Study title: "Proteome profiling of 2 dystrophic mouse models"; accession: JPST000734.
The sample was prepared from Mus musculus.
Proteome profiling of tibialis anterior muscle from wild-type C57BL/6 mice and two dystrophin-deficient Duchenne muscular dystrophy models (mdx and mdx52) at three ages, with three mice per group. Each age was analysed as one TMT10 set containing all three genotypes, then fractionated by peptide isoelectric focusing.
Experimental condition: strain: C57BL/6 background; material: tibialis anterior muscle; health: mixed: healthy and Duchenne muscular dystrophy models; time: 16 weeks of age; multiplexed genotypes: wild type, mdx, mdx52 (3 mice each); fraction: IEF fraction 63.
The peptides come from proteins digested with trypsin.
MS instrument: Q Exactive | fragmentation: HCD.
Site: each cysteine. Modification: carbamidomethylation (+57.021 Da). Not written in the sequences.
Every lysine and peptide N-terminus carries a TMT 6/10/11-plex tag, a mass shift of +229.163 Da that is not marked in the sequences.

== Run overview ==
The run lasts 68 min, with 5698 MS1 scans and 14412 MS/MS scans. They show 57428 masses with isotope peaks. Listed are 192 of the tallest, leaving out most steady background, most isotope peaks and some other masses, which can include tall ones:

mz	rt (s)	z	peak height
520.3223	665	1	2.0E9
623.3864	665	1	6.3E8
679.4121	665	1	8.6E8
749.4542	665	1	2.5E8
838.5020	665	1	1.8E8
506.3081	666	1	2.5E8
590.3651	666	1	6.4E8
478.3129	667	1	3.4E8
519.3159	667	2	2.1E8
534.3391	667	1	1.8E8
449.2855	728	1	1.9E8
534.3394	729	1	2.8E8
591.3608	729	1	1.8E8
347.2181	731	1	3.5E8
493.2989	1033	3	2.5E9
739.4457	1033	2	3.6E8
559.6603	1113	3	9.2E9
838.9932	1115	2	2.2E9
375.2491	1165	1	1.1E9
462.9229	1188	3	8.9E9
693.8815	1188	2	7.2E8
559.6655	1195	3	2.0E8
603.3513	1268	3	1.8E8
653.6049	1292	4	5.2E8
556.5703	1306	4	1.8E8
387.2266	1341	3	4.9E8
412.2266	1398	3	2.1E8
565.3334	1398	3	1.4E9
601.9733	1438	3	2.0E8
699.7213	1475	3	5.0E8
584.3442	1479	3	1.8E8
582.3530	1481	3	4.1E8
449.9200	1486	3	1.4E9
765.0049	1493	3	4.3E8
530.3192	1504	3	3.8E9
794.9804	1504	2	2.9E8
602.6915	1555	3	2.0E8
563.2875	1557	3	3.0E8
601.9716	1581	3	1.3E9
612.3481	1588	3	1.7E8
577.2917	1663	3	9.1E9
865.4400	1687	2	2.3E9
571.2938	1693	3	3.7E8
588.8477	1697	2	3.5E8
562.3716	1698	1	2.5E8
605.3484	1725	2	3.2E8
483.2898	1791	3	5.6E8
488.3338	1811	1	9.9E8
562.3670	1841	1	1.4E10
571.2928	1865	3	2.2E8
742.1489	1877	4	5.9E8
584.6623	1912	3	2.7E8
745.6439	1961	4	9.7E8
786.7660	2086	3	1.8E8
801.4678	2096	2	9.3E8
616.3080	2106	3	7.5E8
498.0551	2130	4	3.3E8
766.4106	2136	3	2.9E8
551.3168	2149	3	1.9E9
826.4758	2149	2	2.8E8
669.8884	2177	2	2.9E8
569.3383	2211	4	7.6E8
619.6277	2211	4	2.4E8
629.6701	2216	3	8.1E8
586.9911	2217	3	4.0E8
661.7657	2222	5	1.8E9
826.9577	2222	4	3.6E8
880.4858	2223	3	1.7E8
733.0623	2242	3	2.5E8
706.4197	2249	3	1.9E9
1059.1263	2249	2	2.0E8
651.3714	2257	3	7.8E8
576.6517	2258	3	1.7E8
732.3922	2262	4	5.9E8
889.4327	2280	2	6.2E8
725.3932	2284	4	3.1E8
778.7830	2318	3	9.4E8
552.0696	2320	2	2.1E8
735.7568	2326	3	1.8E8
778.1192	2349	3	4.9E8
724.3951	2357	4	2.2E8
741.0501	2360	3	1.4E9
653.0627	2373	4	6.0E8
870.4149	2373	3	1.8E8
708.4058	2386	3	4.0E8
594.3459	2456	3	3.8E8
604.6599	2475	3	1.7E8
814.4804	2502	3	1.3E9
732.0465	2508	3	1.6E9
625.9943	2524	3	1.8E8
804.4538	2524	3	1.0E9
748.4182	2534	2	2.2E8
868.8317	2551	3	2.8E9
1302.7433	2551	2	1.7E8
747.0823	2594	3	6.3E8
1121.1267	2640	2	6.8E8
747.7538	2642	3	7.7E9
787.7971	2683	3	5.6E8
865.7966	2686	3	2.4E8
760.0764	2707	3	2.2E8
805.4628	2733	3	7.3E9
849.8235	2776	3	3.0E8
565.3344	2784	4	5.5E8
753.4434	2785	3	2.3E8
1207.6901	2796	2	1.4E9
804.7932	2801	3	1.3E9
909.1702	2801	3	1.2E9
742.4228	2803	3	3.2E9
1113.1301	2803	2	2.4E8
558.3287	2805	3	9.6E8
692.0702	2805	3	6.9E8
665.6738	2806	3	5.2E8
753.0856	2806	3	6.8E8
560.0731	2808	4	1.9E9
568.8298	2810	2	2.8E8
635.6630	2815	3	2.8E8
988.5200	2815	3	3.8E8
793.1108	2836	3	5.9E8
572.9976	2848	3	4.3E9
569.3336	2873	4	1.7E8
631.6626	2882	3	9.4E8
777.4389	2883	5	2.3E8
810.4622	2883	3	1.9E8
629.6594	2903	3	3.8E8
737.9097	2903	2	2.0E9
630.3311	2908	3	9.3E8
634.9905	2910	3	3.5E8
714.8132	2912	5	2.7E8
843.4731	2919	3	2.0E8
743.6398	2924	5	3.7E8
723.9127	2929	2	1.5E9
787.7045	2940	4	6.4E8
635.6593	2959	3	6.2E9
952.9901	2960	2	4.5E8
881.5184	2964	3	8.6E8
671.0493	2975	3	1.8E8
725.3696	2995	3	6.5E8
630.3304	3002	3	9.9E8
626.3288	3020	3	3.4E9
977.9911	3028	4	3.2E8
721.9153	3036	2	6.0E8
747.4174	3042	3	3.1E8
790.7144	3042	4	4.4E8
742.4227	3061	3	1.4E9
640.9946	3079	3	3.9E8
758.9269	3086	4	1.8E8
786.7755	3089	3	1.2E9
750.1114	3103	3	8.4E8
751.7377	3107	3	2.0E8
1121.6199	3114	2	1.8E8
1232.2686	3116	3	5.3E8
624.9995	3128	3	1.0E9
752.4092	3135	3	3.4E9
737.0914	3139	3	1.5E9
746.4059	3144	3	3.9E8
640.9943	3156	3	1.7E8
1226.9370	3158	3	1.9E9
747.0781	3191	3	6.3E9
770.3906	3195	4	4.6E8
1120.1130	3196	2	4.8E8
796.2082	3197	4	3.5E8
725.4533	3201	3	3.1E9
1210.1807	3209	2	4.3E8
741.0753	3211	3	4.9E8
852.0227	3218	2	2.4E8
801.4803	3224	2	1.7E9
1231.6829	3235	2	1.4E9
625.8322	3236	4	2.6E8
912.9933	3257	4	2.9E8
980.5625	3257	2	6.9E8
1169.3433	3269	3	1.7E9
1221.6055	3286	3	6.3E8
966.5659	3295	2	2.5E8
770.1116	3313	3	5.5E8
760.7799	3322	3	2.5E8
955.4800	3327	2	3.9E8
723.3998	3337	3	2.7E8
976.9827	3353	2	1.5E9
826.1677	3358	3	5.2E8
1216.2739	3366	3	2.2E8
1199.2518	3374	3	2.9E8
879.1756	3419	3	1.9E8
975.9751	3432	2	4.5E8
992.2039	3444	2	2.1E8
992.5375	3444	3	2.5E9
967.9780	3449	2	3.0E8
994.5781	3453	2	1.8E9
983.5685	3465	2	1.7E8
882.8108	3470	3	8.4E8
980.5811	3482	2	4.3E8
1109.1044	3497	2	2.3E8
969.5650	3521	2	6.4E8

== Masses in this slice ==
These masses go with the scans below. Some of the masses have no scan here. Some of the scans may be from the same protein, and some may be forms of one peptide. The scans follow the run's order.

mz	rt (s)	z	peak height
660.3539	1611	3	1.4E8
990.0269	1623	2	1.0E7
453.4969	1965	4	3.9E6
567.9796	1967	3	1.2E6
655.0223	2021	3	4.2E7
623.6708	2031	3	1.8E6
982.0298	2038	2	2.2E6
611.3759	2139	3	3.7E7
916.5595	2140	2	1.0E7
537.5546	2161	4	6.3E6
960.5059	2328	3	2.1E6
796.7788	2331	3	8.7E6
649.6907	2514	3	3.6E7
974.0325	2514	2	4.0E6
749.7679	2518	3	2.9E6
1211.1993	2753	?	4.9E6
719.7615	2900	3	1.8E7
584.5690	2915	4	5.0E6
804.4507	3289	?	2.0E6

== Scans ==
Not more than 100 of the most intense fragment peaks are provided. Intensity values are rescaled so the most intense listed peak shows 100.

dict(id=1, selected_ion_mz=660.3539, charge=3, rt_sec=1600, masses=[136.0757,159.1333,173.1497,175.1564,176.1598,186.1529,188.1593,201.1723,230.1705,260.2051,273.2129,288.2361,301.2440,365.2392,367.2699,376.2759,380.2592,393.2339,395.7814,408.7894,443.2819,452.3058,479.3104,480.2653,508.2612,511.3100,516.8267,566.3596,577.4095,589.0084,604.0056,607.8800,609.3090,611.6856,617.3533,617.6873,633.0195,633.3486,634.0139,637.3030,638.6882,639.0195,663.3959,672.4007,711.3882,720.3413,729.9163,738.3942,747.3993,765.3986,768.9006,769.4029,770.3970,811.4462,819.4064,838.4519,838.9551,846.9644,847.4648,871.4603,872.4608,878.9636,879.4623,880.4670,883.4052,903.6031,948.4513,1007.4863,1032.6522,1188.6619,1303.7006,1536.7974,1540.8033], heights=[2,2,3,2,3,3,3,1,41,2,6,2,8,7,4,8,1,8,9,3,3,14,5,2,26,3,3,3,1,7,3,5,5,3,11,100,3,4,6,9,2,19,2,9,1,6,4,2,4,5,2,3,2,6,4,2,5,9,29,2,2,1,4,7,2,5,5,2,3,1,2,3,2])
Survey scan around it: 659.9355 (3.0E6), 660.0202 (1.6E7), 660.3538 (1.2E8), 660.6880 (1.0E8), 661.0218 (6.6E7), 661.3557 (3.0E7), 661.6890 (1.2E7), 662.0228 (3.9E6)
Best hit: YDEM[+15.9949]VESM[+15.9949]KK
Confidence: fairly confident, 90%
Source protein: 14-3-3 protein epsilon (Ywhae, P62259)
Labelled peaks: 136.0757 = imm. Y, 230.1705 = intact tag, 365.2392 = a1+, 367.2699 = y2++, 376.2759 = y1+, 393.2339 = b1+, 480.2653 = a2+, 508.2612 = b2+, 609.3090 = a3+, 637.3030 = b3+, 639.0195 = precursor-CH4SO+++, 720.3413 = b4-CH4SO+, 819.4064 = b5-CH4SO+, 883.4052 = b5+, 903.6031 = y4-CH4SO+, 948.4513 = b6-CH4SO+, 1032.6522 = y5-CH4SO+

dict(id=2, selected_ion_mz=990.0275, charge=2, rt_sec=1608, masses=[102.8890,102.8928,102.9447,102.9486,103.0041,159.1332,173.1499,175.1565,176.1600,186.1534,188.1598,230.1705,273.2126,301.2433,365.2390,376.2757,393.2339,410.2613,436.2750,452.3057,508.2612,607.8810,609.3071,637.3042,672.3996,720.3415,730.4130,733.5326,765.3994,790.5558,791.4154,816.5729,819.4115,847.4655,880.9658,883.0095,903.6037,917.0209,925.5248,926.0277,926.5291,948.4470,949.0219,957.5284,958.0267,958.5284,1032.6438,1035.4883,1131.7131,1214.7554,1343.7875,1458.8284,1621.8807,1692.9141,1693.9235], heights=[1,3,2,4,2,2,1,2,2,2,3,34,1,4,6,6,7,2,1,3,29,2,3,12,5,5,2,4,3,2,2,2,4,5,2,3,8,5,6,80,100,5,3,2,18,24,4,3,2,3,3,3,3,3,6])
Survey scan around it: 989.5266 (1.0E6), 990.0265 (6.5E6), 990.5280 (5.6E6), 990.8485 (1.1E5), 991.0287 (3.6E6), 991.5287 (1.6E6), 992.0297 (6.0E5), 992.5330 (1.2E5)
Same neutral mass as scan 1, at another charge and at about the same time. Recurring here: that scan's b1+, b2+, b3+ and y1+.
Best hit: YDEM[+15.9949]VESM[+15.9949]KK
Confidence: fairly confident, 90%
Source protein: 14-3-3 protein epsilon (Ywhae, P62259)
Labelled peaks: 230.1705 = intact tag, 365.2390 = a1+, 376.2757 = y1+, 393.2339 = b1+, 508.2612 = b2+, 609.3071 = a3+, 637.3042 = b3+, 720.3415 = b4-CH4SO+, 733.5326 = y2+, 816.5729 = y3-CH4SO+, 819.4115 = b5-CH4SO+, 903.6037 = y4-CH4SO+, 948.4470 = b6-CH4SO+, 958.0267 = precursor-CH4SO++, 958.5284 = precursor-CH4SO++ 13C, 1032.6438 = y5-CH4SO+, 1035.4883 = b7-CH4SO+, 1131.7131 = y6-CH4SO+

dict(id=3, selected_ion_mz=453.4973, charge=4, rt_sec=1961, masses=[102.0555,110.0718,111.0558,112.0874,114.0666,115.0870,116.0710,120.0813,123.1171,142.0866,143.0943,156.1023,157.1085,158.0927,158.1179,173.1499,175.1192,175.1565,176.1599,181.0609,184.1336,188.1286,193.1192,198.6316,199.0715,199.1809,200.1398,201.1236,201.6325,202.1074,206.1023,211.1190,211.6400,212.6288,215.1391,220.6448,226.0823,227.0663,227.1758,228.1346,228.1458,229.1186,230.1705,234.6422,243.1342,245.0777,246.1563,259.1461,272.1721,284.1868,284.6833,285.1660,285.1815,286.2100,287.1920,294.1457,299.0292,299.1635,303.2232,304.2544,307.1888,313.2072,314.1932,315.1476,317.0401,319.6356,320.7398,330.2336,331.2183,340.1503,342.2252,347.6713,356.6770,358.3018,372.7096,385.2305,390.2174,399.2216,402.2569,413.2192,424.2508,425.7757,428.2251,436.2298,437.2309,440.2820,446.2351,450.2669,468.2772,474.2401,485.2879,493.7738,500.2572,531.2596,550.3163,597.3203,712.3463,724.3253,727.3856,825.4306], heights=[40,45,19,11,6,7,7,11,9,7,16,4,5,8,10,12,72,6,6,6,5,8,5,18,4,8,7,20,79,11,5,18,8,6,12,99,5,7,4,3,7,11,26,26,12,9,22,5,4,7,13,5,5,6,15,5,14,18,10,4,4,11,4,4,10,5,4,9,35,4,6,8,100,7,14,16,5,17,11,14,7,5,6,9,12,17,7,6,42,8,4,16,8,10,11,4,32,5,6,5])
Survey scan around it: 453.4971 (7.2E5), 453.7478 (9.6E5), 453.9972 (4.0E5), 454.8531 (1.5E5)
Best hit: THEDILENLDARR
Confidence: fairly confident, 95%
Source protein: 3-mercaptopyruvate sulfurtransferase (Mpst, Q99J99)
Labelled peaks: 102.0555 = imm. E, 110.0718 = imm. H, 112.0874 = imm. R-NH3, 157.1085 = y1-H2O+, 158.0927 = y1-NH3+, 175.1192 = y1+, 193.1192 = y3-NH3++, 199.1809 = int(IL-CO), 200.1398 = int(NL-CO), 201.1236 = int(DI-CO), 201.6325 = y3++, 215.1391 = int(LE-CO), 227.0663 = int(ED-H2O), 227.1758 = int(IL), 228.1346 = int(NL), 228.1458 = int(AR), 229.1186 = int(DI), 230.1705 = intact tag, 234.6422 = b2++, 243.1342 = int(LE), 245.0777 = int(ED), 259.1461 = y4++, 299.1635 = b3++, 303.2232 = a1+, 313.2072 = y2-H2O+, 314.1932 = y2-NH3+, 331.2183 = b1+, 347.6713 = b4-H2O++, 356.6770 = b4++, 372.7096 = y6++, 385.2305 = y3-NH3+, 402.2569 = y3+, 413.2192 = b5++, 428.2251 = y7-H2O++, 437.2309 = y7++, 440.2820 = a2+, 450.2669 = b2-H2O+, 468.2772 = b2+, 493.7738 = y8++, 500.2572 = y4-NH3+, 550.3163 = y9++, 597.3203 = b3+, 712.3463 = b4+, 727.3856 = y6-NH3+, 825.4306 = b5+

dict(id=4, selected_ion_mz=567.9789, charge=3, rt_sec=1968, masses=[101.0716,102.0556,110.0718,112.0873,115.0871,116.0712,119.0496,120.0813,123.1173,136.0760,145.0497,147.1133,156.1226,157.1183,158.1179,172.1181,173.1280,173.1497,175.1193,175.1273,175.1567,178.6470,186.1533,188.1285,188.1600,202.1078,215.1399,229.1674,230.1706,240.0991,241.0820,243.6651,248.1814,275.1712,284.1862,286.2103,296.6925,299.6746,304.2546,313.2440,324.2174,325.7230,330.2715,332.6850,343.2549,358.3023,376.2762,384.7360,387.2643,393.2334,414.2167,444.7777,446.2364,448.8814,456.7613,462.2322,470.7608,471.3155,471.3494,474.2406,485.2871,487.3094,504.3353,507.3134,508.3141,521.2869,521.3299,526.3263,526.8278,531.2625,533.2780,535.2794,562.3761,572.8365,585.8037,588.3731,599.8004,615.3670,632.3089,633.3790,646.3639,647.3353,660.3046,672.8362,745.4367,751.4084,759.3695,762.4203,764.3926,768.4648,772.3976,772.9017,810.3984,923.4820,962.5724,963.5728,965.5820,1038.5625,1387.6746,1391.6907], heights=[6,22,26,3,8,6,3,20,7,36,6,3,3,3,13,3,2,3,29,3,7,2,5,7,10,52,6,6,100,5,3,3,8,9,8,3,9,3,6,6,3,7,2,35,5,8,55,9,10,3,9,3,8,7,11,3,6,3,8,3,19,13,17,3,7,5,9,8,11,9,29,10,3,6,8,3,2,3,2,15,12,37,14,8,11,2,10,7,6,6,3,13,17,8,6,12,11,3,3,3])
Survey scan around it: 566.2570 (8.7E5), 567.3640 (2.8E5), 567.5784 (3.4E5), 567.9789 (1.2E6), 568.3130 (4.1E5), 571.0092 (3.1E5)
Best hit: YRDYLEEQK
Confidence: confident, 99%
Source protein: tRNA wybutosine-synthesizing protein 2 homolog (Trmt12, Q8BG71)
Labelled peaks: 101.0716 = imm. Q, 102.0556 = imm. E, 112.0873 = imm. R-NH3, 136.0760 = imm. Y, 230.1706 = intact tag, 275.1712 = b2++, 332.6850 = b3++, 376.2762 = y1+, 393.2334 = b1+, 414.2167 = b4++, 470.7608 = b5++, 487.3094 = y2-NH3+, 504.3353 = y2+, 535.2794 = b6++, 599.8004 = b7++, 615.3670 = y3-H2O+, 633.3790 = y3+, 647.3353 = b3-NH3+, 762.4203 = y4+, 810.3984 = b4-NH3+, 923.4820 = b5-NH3+, 1038.5625 = y6+

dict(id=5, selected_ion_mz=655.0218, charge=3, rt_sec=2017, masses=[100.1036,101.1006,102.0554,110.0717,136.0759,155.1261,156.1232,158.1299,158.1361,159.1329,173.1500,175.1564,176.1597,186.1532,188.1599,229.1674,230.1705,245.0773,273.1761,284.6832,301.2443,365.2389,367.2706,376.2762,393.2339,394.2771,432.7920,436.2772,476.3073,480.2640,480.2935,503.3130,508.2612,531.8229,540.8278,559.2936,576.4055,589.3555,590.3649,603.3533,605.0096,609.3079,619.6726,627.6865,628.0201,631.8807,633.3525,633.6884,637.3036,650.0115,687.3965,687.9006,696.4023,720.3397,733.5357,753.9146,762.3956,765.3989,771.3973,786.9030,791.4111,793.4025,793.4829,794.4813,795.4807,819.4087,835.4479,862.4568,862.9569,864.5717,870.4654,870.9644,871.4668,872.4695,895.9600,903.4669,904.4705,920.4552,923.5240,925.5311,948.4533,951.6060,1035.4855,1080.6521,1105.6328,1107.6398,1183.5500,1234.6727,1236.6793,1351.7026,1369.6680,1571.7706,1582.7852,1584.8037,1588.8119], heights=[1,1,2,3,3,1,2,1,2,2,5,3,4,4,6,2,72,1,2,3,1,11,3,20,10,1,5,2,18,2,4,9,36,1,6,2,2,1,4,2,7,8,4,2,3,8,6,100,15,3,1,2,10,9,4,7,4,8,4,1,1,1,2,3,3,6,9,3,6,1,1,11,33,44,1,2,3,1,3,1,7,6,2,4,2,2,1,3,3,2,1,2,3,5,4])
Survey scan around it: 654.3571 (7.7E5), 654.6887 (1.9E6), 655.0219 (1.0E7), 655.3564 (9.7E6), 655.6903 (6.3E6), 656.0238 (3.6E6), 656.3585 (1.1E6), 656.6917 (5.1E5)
Compared with scan 1, this peptide measures about 16.00 Da lighter. The peaks in common include scan 1's b1+, b2+, b3+, y1+ and y2++.
Best hit: YDEM[+15.9949]VESMKK
Confidence: confident, 99%
Source protein: 14-3-3 protein epsilon (Ywhae, P62259)
Labelled peaks: 102.0554 = imm. E, 136.0759 = imm. Y, 230.1705 = intact tag, 365.2389 = a1+, 367.2706 = y2++, 376.2762 = y1+, 393.2339 = b1+, 432.7920 = y3++, 476.3073 = y4++, 480.2640 = a2+, 508.2612 = b2+, 531.8229 = y5-H2O++, 540.8278 = y5++, 590.3649 = y6++, 609.3079 = a3+, 633.6884 = precursor-CH4SO+++, 637.3036 = b3+, 720.3397 = b4-CH4SO+, 733.5357 = y2+, 819.4087 = b5-CH4SO+, 864.5717 = y3+, 948.4533 = b6-CH4SO+, 951.6060 = y4+, 1035.4855 = b7-CH4SO+, 1080.6521 = y5+

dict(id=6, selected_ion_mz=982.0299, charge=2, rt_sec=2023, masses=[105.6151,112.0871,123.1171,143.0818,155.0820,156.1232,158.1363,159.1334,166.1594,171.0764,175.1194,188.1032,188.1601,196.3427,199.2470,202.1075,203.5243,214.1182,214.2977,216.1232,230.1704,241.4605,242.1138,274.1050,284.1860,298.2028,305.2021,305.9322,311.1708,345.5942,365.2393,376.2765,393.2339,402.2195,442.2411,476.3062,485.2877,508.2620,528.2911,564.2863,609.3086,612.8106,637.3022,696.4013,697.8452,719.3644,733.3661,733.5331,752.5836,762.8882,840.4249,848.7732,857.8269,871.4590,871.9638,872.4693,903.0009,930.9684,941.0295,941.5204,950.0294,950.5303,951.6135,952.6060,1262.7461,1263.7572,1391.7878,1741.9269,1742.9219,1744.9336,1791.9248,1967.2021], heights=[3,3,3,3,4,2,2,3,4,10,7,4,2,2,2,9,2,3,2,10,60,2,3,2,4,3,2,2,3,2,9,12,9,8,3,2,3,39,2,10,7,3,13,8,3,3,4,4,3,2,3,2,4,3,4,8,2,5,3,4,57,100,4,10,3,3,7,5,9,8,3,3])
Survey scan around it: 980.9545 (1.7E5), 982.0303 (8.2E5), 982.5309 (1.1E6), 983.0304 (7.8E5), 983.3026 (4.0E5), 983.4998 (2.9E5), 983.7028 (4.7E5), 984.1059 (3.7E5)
The same neutral mass as scan 5, in a different charge state and at about the same time. Shared peaks include scan 5's b1+, b2+, b3+, y1+, y2+ and y4+.
Best hit: YDEM[+15.9949]VESMKK
Confidence: confident, 98%
Source protein: 14-3-3 protein epsilon (Ywhae, P62259)
Labelled peaks: 230.1704 = intact tag, 365.2393 = a1+, 376.2765 = y1+, 393.2339 = b1+, 508.2620 = b2+, 609.3086 = a3+, 637.3022 = b3+, 733.5331 = y2+, 950.0294 = precursor-CH4SO++, 950.5303 = precursor-CH4SO++ 13C, 951.6135 = y4+

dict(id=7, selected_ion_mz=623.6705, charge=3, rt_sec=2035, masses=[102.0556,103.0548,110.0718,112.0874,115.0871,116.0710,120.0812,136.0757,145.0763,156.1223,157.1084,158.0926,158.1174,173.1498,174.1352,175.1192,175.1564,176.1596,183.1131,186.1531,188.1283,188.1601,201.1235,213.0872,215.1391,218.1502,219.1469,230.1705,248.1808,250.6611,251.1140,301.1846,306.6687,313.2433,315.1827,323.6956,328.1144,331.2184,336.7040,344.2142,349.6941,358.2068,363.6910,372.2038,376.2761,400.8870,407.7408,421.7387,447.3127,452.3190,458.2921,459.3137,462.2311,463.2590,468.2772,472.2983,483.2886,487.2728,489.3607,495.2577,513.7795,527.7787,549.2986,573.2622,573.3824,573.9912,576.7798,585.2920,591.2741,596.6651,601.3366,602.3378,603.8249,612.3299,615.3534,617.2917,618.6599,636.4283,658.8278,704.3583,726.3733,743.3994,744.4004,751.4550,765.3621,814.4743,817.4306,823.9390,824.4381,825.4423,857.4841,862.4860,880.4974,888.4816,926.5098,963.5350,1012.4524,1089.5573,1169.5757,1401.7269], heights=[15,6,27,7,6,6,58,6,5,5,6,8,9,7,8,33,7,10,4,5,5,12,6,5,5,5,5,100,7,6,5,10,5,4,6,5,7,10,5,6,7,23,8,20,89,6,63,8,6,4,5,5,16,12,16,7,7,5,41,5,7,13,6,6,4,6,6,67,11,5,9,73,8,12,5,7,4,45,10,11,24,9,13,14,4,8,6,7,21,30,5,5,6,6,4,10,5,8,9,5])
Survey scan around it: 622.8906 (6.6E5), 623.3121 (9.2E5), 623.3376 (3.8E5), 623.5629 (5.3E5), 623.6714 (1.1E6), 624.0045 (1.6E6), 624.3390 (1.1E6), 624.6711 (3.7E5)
Best hit: NRENVM[+15.9949]EDFLK
Confidence: confident, 99%
Source protein: 6-phosphofructo-2-kinase/fructose-2,6-bisphosphatase 2 (Pfkfb2, P70265)
Labelled peaks: 102.0556 = imm. E, 112.0874 = imm. R-NH3, 120.0812 = imm. F, 230.1705 = intact tag, 250.6611 = b2++, 306.6687 = b3-NH3++, 315.1827 = b3++, 344.2142 = b1+, 363.6910 = b4-NH3++, 372.2038 = b4++, 376.2761 = y1+, 421.7387 = b5++, 483.2886 = b2-NH3+, 489.3607 = y2+, 495.2577 = b6++, 602.3378 = precursor-CH4SO+++, 612.3299 = b3-NH3+, 617.2917 = b8++, 636.4283 = y3+, 726.3733 = b4-NH3+, 743.3994 = b4+, 751.4550 = y4+, 825.4423 = b5-NH3+, 862.4860 = y5-H2O+, 880.4974 = y5+, 963.5350 = y6-CH4SO+, 1169.5757 = b8-CH4SO+

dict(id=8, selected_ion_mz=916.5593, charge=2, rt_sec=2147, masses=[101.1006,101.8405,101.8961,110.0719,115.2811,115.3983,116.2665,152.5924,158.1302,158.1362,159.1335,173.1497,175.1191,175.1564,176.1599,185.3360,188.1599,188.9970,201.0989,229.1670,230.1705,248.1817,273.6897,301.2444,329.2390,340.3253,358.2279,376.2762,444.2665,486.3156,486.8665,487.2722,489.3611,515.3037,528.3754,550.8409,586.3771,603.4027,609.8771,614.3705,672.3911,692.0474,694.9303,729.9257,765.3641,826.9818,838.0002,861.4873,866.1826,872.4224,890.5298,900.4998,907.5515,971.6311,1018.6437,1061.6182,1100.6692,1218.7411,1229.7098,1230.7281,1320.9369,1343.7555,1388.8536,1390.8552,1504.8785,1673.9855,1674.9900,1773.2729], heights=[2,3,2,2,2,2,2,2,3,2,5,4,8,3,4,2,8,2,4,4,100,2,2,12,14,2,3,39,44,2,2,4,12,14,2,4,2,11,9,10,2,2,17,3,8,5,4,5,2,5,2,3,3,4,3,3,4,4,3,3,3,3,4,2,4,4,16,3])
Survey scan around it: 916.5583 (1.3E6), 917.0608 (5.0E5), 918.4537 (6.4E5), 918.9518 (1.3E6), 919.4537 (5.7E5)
Best hit: VDAVKEENLK
Confidence: confident, 99%
Source protein: Short coiled-coil protein (Scoc, Q78YZ6)
Labelled peaks: 230.1705 = intact tag, 301.2444 = a1+, 329.2390 = b1+, 376.2762 = y1+, 444.2665 = b2+, 486.3156 = b5++, 489.3611 = y2+, 515.3037 = b3+, 528.3754 = int(AVK), 550.8409 = b6++, 586.3771 = y3-NH3+, 603.4027 = y3+, 609.8771 = y6++, 614.3705 = b4+, 694.9303 = y8++, 861.4873 = y5+, 907.5515 = precursor-H2O++, 971.6311 = b5+, 1100.6692 = b6+, 1218.7411 = y6+, 1229.7098 = b7+, 1343.7555 = b8+, 1388.8536 = y8+

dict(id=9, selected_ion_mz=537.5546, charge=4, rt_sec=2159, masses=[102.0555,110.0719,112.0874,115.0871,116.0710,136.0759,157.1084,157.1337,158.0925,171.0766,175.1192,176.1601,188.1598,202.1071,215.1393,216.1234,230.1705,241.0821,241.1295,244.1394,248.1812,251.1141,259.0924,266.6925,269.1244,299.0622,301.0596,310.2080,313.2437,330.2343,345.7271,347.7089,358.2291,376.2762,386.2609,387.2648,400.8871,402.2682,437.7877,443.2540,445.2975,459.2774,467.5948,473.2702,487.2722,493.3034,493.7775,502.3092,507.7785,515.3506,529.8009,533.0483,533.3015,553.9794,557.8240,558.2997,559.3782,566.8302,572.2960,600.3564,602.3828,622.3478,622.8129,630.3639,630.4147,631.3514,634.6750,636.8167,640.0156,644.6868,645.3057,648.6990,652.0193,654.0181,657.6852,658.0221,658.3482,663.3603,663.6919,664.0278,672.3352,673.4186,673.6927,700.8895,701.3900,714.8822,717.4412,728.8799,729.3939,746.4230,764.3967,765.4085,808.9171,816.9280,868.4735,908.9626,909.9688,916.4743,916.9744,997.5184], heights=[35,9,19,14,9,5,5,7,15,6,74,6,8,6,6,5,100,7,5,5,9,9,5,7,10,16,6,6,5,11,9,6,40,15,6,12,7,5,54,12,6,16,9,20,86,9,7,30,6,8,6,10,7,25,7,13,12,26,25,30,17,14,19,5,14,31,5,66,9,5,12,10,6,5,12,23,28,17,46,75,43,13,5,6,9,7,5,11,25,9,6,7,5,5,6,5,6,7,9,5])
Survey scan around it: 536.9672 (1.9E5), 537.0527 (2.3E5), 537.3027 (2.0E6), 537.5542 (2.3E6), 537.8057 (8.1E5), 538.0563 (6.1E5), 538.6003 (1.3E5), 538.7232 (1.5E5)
Best hit: QELEREEEALASKR picked at isotope +1
Confidence: confident, 99%
Source protein: Smoothelin (Smtn, Q921U8)
Labelled peaks: 102.0555 = imm. E, 112.0874 = imm. R-NH3, 157.1084 = y1-H2O+, 158.0925 = y1-NH3+, 175.1192 = y1+, 230.1705 = intact tag, 241.0821 = int(EE-H2O), 259.0924 = int(EE), 266.6925 = y2++, 310.2080 = y3++, 330.2343 = a1+, 345.7271 = y4++, 358.2291 = b1+, 402.2682 = y5++, 437.7877 = y6++, 443.2540 = b5++, 445.2975 = int(SK), 459.2774 = a2+, 473.2702 = y10+++, 487.2722 = b2+, 493.3034 = y7-H2O++, 502.3092 = y7++, 507.7785 = b6++, 515.3506 = y2-NH3+, 533.0483 = precursor-NH3++++, 533.3015 = precursor-NH3++++ 13C, 553.9794 = y12+++, 557.8240 = y8-H2O++, 566.8302 = y8++, 572.2960 = b7++, 600.3564 = b3+, 602.3828 = y3-NH3+, 622.3478 = y9-H2O++, 631.3514 = y9++, 636.8167 = b8++, 672.3352 = b9++, 673.4186 = y4-NH3+, 700.8895 = y10-NH3++, 701.3900 = y10-NH3++ 13C, 728.8799 = b10++, 729.3939 = b4+, 764.3967 = b11++, 765.4085 = y11-NH3++, 868.4735 = b5-NH3+, 997.5184 = b6-NH3+

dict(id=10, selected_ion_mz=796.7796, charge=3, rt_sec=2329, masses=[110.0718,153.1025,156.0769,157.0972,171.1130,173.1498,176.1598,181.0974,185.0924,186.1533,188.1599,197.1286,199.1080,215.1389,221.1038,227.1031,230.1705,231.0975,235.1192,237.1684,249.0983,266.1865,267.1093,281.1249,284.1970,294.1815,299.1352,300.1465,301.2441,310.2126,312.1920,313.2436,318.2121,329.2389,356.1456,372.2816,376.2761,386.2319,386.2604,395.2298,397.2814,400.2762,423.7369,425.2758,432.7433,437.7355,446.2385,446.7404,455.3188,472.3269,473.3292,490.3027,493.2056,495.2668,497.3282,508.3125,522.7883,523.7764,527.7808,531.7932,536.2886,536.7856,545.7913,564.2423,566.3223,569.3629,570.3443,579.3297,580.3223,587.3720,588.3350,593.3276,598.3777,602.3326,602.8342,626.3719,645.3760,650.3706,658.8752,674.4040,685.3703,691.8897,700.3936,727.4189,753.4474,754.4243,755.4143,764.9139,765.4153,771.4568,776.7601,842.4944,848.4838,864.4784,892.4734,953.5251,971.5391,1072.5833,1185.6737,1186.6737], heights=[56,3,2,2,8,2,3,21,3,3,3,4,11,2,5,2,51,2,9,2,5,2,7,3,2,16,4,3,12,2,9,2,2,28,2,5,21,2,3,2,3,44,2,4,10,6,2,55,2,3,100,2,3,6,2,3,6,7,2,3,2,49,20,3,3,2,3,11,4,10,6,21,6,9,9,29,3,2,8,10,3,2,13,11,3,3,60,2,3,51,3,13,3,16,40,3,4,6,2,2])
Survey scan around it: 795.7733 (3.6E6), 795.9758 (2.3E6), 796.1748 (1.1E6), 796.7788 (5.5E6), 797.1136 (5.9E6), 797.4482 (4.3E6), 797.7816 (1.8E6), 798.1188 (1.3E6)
Best hit: VAPEEHPTLLTEAPSNPK
Confidence: leaning, 75%
Labelled peaks: 110.0718 = imm. H, 157.0972 = int(PS-CO), 171.1130 = int(PT-CO), 181.0974 = int(PT-H2O), 185.0924 = int(PS), 197.1286 = int(TL-H2O), 199.1080 = int(PT), 215.1389 = int(TL), 227.1031 = int(PE), 230.1705 = intact tag, 231.0975 = int(TE), 235.1192 = int(HP), 237.1684 = y2++, 249.0983 = int(EH-H2O), 267.1093 = int(EH), 281.1249 = int(PSN-H2O), 294.1815 = int(PTL-H2O), 299.1352 = int(PSN), 301.2441 = a1+, 312.1920 = int(PTL), 329.2389 = b1+, 356.1456 = int(PEE), 372.2816 = a2+, 376.2761 = y1+, 386.2319 = y5++, 400.2762 = b2+, 425.2758 = int(PTLL), 437.7355 = b6-H2O++, 446.7404 = b6++, 455.3188 = y2-H2O+, 473.3292 = y2+, 493.2056 = int(PEEH), 495.2668 = b7++, 497.3282 = b3+, 545.7913 = b8++, 569.3629 = y3-H2O+, 570.3443 = y3-NH3+, 587.3720 = y3+, 598.3777 = a4+, 602.3326 = b9++, 602.8342 = b9++ 13C, 626.3719 = b4+, 658.8752 = b10++, 674.4040 = y4+, 691.8897 = y11-NH3++, 727.4189 = a5+, 753.4474 = y5-H2O+, 754.4243 = y5-NH3+, 755.4143 = b5+, 764.9139 = b12-H2O++, 765.4153 = b12-H2O++ 13C, 771.4568 = y5+, 842.4944 = y6+, 864.4784 = a6+, 892.4734 = b6+, 953.5251 = y7-H2O+, 971.5391 = y7+, 1072.5833 = y8+, 1185.6737 = y9+, 1186.6737 = y9+ 13C

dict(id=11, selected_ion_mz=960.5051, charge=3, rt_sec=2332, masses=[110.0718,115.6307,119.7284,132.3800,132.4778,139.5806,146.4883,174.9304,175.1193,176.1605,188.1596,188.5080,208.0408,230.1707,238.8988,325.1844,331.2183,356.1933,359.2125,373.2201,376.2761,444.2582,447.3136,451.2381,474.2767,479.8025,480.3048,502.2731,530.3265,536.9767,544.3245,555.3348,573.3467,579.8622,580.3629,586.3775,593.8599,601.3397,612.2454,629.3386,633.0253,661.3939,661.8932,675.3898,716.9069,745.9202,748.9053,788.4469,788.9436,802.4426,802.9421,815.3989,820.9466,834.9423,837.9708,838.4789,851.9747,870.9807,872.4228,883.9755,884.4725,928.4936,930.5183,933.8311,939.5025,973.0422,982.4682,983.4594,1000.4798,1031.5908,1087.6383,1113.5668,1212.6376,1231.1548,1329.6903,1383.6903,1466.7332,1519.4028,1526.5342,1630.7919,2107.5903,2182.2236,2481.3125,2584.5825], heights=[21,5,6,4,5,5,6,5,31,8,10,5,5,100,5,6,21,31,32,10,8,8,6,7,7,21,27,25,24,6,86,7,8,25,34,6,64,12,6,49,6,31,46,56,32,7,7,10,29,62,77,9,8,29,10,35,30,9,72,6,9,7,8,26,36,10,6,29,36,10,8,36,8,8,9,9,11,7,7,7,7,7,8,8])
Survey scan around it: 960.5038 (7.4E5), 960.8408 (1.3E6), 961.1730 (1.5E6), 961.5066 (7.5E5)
Best hit: EE[+14.0157]VKEVYM[+15.9949]GNVIQGGEGQAPTR
Confidence: fairly confident, 90%
Source protein: Acetyl-CoA acetyltransferase, mitochondrial (Acat1, Q8QZT1)
Labelled peaks: 175.1193 = y1+, 230.1707 = intact tag, 331.2183 = a1+, 356.1933 = y3-NH3+, 359.2125 = b1+, 373.2201 = y3+, 444.2582 = y4+, 474.2767 = a2+, 479.8025 = b4++, 502.2731 = b2+, 544.3245 = b5++, 573.3467 = a3+, 586.3775 = int(VKE), 593.8599 = b6++, 601.3397 = b3+, 629.3386 = y6+, 675.3898 = b7++, 748.9053 = b8++, 815.3989 = y8+, 872.4228 = y9+, 883.9755 = b11++, 884.4725 = b11++ 13C, 982.4682 = y10-H2O+, 983.4594 = y10-NH3+, 1000.4798 = y10+, 1087.6383 = b5+, 1113.5668 = y11+, 1212.6376 = y12+, 1383.6903 = y14+, 1466.7332 = y15-CH4SO+

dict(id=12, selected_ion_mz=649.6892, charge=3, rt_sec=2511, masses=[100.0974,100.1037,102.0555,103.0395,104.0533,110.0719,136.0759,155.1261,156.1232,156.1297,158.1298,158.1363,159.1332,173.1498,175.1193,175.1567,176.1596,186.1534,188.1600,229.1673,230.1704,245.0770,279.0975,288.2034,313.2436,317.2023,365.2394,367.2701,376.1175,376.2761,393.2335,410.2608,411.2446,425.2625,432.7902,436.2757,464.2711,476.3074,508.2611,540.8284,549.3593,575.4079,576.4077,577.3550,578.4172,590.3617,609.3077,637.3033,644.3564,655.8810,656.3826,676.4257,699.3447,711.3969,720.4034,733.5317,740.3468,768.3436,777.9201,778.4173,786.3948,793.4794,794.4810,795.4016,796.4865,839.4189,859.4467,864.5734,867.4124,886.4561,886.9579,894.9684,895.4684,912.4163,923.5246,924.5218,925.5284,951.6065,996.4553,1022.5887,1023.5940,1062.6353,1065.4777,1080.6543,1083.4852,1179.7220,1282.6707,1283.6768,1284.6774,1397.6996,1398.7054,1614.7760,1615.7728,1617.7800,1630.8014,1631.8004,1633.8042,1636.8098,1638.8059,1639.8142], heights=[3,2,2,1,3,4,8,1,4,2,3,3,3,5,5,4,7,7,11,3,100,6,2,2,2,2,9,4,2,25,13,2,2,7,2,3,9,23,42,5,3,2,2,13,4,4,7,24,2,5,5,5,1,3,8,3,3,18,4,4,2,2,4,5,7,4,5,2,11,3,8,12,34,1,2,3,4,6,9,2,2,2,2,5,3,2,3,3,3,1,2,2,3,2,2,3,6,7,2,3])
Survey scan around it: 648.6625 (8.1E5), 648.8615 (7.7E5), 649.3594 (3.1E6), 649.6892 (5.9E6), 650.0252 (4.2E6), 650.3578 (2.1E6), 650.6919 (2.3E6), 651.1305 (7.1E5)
Against scan 5, the neutral mass is about 16.00 Da lighter. Recurring here: that scan's y2++, y3+, y3++, y4+, y4++, y5+, y5++ and y6++.
Best hit: YDEMVESMKK
Confidence: confident, 99%
Source protein: 14-3-3 protein epsilon (Ywhae, P62259)
Labelled peaks: 102.0555 = imm. E, 104.0533 = imm. M, 136.0759 = imm. Y, 230.1704 = intact tag, 365.2394 = a1+, 367.2701 = y2++, 376.1175 = int(DEM), 376.2761 = y1+, 393.2335 = b1+, 432.7902 = y3++, 476.3074 = y4++, 508.2611 = b2+, 540.8284 = y5++, 590.3617 = y6++, 609.3077 = a3+, 637.3033 = b3+, 655.8810 = y7++, 656.3826 = y7++ 13C, 711.3969 = y8-H2O++, 720.4034 = y8++, 733.5317 = y2+, 740.3468 = a4+, 768.3436 = b4+, 777.9201 = y9++, 778.4173 = y9++ 13C, 786.3948 = b9++, 839.4189 = a5+, 864.5734 = y3+, 867.4124 = b5+, 951.6065 = y4+, 996.4553 = b6+, 1062.6353 = y5-H2O+, 1065.4777 = b7-H2O+, 1080.6543 = y5+, 1083.4852 = b7+, 1179.7220 = y6+

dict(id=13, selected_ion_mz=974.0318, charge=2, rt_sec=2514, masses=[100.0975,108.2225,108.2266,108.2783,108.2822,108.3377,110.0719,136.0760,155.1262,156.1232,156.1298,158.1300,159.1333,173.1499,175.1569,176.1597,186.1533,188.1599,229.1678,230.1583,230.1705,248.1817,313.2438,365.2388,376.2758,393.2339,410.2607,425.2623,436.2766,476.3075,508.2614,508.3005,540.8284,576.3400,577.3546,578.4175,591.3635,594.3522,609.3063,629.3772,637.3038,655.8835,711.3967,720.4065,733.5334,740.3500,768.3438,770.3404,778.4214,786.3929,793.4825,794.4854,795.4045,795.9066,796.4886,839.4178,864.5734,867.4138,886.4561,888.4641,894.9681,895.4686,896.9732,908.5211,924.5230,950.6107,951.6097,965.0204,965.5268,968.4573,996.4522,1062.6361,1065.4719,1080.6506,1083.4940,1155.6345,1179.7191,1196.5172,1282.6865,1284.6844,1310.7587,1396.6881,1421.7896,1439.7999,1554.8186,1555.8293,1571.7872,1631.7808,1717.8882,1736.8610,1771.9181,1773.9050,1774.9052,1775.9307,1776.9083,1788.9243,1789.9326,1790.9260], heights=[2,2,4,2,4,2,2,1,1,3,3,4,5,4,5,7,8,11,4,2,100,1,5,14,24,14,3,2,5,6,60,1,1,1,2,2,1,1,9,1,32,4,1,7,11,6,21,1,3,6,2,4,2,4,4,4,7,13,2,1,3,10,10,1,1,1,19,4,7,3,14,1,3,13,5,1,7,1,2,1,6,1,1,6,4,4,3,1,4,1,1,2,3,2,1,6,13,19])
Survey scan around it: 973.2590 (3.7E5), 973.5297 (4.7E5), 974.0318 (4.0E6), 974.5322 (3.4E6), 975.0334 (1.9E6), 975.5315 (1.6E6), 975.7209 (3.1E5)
The same neutral mass as scan 12, in a different charge state and at about the same time. Shared peaks include scan 12's y2+, y3+, y4+, y5+, y5++, y6+, y7++ and y8++.
Best hit: YDEMVESMKK
Confidence: confident, 99%
Source protein: 14-3-3 protein epsilon (Ywhae, P62259)
Labelled peaks: 136.0760 = imm. Y, 230.1705 = intact tag, 365.2388 = a1+, 376.2758 = y1+, 393.2339 = b1+, 508.2614 = b2+, 540.8284 = y5++, 576.3400 = int(SMK), 609.3063 = a3+, 637.3038 = b3+, 655.8835 = y7++, 711.3967 = y8-H2O++, 720.4065 = y8++, 733.5334 = y2+, 740.3500 = a4+, 768.3438 = b4+, 786.3929 = b9++, 839.4178 = a5+, 864.5734 = y3+, 867.4138 = b5+, 951.6097 = y4+, 965.0204 = precursor-H2O++, 965.5268 = precursor-NH3++, 968.4573 = a6+, 996.4522 = b6+, 1062.6361 = y5-H2O+, 1065.4719 = b7-H2O+, 1080.6506 = y5+, 1083.4940 = b7+, 1179.7191 = y6+, 1196.5172 = b8-H2O+, 1310.7587 = y7+, 1421.7896 = y8-H2O+, 1439.7999 = y8+, 1554.8186 = y9+, 1555.8293 = y9+ 13C, 1571.7872 = b9+

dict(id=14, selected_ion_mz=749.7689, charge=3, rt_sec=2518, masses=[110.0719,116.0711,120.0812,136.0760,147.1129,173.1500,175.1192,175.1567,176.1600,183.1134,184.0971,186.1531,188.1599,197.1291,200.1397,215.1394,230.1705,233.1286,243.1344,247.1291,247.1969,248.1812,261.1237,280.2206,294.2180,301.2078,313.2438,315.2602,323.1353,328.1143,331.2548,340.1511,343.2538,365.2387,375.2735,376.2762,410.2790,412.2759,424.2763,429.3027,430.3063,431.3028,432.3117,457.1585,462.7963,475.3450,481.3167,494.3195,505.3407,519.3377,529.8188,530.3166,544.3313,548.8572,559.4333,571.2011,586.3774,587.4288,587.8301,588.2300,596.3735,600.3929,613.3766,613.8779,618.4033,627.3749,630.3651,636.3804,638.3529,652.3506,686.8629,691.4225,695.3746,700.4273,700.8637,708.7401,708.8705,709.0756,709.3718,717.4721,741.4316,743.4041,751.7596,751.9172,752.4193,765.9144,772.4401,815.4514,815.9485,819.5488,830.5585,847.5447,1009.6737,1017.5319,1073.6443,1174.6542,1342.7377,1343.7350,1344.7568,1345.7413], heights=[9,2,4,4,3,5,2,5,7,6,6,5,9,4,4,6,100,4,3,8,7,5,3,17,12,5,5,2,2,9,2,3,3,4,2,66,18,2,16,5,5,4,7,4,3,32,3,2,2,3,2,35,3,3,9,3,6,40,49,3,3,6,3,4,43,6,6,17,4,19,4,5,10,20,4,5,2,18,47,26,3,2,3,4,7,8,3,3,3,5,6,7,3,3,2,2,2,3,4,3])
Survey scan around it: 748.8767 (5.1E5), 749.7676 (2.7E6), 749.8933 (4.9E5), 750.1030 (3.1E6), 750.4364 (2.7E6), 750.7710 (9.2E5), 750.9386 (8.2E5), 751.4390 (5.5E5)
Best hit: KPYPDDENLVE[+14.0157]VK
Confidence: fairly confident, 90%
Source protein: Puromycin-sensitive aminopeptidase (Npepps, Q11011)
Labelled peaks: 136.0760 = imm. Y, 215.1394 = int(VE[+14.0157]-CO), 230.1705 = intact tag, 233.1286 = int(PY-CO), 243.1344 = int(VE[+14.0157]), 261.1237 = int(PY), 294.2180 = b1++, 328.1143 = int(PDD), 376.2762 = y1+, 424.2763 = b3++, 457.1585 = int(PDDE), 475.3450 = y2+, 530.3166 = b5++, 559.4333 = a1+, 571.2011 = int(PDDEN), 587.4288 = b1+, 587.8301 = b6++, 588.2300 = int(PYPDD), 600.3929 = y3-H2O+, 618.4033 = y3+, 652.3506 = b7++, 709.3718 = b8++, 717.4721 = y4+, 765.9144 = b9++, 815.4514 = b10++, 815.9485 = b10++ 13C, 819.5488 = a3+, 830.5585 = y5+, 847.5447 = b3+, 1073.6443 = y7+, 1174.6542 = b6+

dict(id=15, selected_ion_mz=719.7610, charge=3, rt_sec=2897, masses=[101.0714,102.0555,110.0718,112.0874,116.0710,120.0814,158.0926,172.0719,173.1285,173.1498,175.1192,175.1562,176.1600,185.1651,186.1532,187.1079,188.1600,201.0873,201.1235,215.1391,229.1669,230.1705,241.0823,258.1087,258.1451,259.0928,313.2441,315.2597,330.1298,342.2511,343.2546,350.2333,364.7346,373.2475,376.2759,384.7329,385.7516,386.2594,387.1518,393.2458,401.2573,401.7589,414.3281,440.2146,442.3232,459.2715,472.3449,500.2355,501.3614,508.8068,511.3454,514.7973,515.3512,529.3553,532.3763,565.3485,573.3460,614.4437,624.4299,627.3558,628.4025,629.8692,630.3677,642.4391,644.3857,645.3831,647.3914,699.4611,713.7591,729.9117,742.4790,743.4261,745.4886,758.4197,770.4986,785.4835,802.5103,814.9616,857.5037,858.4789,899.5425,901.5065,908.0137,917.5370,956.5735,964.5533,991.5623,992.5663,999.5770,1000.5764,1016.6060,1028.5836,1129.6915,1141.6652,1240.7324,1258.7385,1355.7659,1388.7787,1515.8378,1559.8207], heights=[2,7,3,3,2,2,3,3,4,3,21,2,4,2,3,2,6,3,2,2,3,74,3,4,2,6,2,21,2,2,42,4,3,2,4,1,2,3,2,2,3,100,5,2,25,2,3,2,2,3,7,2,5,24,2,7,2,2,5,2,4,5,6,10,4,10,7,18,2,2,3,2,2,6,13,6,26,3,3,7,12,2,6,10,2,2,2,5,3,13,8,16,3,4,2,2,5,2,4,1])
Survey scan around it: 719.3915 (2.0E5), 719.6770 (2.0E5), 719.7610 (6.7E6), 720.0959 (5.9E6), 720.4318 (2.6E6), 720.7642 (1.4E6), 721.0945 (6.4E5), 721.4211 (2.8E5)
Best hit: VGSLLSQNIHFWIGK
Confidence: leaning, 75%
Source protein: Advillin (Avil, O88398), if the peptide is right
Labelled peaks: 101.0714 = imm. Q, 110.0718 = imm. H, 120.0814 = imm. F, 230.1705 = intact tag, 376.2759 = y1+, 386.2594 = b2+, 508.8068 = y6++, 529.3553 = y3-NH3+, 565.3485 = y7++, 699.4611 = b5+, 713.7591 = precursor-H2O+++, 729.9117 = y10++, 999.5770 = y6-NH3+, 1016.6060 = y6+, 1028.5836 = b8+, 1129.6915 = y7+, 1141.6652 = b9+

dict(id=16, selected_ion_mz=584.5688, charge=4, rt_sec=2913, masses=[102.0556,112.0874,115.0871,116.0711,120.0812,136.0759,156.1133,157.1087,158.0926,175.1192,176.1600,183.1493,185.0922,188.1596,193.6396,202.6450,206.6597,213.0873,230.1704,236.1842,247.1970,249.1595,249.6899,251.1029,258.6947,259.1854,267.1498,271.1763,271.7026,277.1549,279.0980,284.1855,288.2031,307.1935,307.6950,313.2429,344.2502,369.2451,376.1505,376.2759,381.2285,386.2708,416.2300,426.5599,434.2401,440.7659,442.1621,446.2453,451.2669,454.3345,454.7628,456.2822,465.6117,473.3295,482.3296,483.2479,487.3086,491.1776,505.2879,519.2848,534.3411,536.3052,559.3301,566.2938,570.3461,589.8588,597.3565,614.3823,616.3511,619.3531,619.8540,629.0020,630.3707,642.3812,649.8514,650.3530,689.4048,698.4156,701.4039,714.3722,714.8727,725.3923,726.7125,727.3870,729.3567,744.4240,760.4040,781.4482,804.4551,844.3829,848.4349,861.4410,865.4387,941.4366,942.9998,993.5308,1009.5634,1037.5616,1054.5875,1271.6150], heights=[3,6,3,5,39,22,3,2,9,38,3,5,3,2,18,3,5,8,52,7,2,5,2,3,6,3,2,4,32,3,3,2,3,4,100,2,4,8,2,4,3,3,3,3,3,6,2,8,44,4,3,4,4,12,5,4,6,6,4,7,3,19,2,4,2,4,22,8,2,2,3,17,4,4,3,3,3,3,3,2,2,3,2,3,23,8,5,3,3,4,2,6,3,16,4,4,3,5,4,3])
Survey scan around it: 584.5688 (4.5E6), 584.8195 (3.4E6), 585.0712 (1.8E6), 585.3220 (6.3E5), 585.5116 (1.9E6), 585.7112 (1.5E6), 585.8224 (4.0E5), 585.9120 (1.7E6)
Best hit: RLDFFEKPDYDYLR
Confidence: confident, 99%
Source protein: Casein kinase I isoform gamma-2 (Csnk1g2, Q8BVP5) (or a close relative)
Labelled peaks: 102.0556 = imm. E, 112.0874 = imm. R-NH3, 120.0812 = imm. F, 136.0759 = imm. Y, 157.1087 = y1-H2O+, 158.0926 = y1-NH3+, 175.1192 = y1+, 185.0922 = int(PD-CO), 193.6396 = b1++, 213.0873 = int(PD), 230.1704 = intact tag, 249.1595 = int(YL-CO), 251.1029 = int(DY-CO), 271.1763 = y2-NH3+, 277.1549 = int(YL), 279.0980 = int(DY), 288.2031 = y2+, 307.6950 = b3++, 376.1505 = int(PDY), 381.2285 = b4++, 386.2708 = b1+, 434.2401 = y3-NH3+, 442.1621 = int(YDY), 446.2453 = b5-NH3++, 451.2669 = y3+, 454.7628 = b5++, 465.6117 = b7+++, 482.3296 = b2-NH3+, 487.3086 = int(EK), 491.1776 = int(PDYD), 519.2848 = b6++, 536.3052 = b9+++, 566.2938 = y4+, 570.3461 = int(KPD), 597.3565 = b3-NH3+, 614.3823 = b3+, 629.0020 = b11+++, 649.8514 = y8++, 650.3530 = y8++ 13C, 689.4048 = b7-NH3++, 714.3722 = y9++, 714.8727 = y9++ 13C, 729.3567 = y5+, 744.4240 = b4-NH3+, 781.4482 = int(FFEK), 844.3829 = y6+, 861.4410 = y11++, 941.4366 = y7+, 942.9998 = b11++, 1009.5634 = a6+, 1037.5616 = b6+

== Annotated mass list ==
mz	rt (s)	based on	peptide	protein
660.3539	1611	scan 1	YDEM[+15.9949]VESM[+15.9949]KK	Ywhae
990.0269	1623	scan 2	YDEM[+15.9949]VESM[+15.9949]KK	Ywhae
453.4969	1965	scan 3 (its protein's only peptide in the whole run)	THEDILENLDARR	Mpst (rests on one peptide)
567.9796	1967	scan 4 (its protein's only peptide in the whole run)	YRDYLEEQK	Trmt12 (rests on one peptide)
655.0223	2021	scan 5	YDEM[+15.9949]VESMKK	Ywhae
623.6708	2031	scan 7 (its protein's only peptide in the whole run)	NRENVM[+15.9949]EDFLK	Pfkfb2 (rests on one peptide)
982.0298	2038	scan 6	YDEM[+15.9949]VESMKK	Ywhae
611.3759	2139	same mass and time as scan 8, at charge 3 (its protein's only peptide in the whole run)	VDAVKEENLK	Scoc (rests on one peptide)
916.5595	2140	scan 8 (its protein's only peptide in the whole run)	VDAVKEENLK	Scoc (rests on one peptide)
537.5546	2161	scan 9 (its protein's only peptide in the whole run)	QELEREEEALASKR picked at isotope +1	Smtn (rests on one peptide)
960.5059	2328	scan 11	EE[+14.0157]VKEVYM[+15.9949]GNVIQGGEGQAPTR	Acat1
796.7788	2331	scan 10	VAPEEHPTLLTEAPSNPK (uncertain)	-
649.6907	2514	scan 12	YDEMVESMKK	Ywhae
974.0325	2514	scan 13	YDEMVESMKK	Ywhae
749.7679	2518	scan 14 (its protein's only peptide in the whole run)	KPYPDDENLVE[+14.0157]VK	Npepps (rests on one peptide)
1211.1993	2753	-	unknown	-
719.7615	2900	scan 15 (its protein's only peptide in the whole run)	VGSLLSQNIHFWIGK (uncertain)	Avil, if the peptide is right (rests on one peptide)
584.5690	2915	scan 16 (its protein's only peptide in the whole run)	RLDFFEKPDYDYLR	Csnk1g2 (or a close relative) (rests on one peptide)
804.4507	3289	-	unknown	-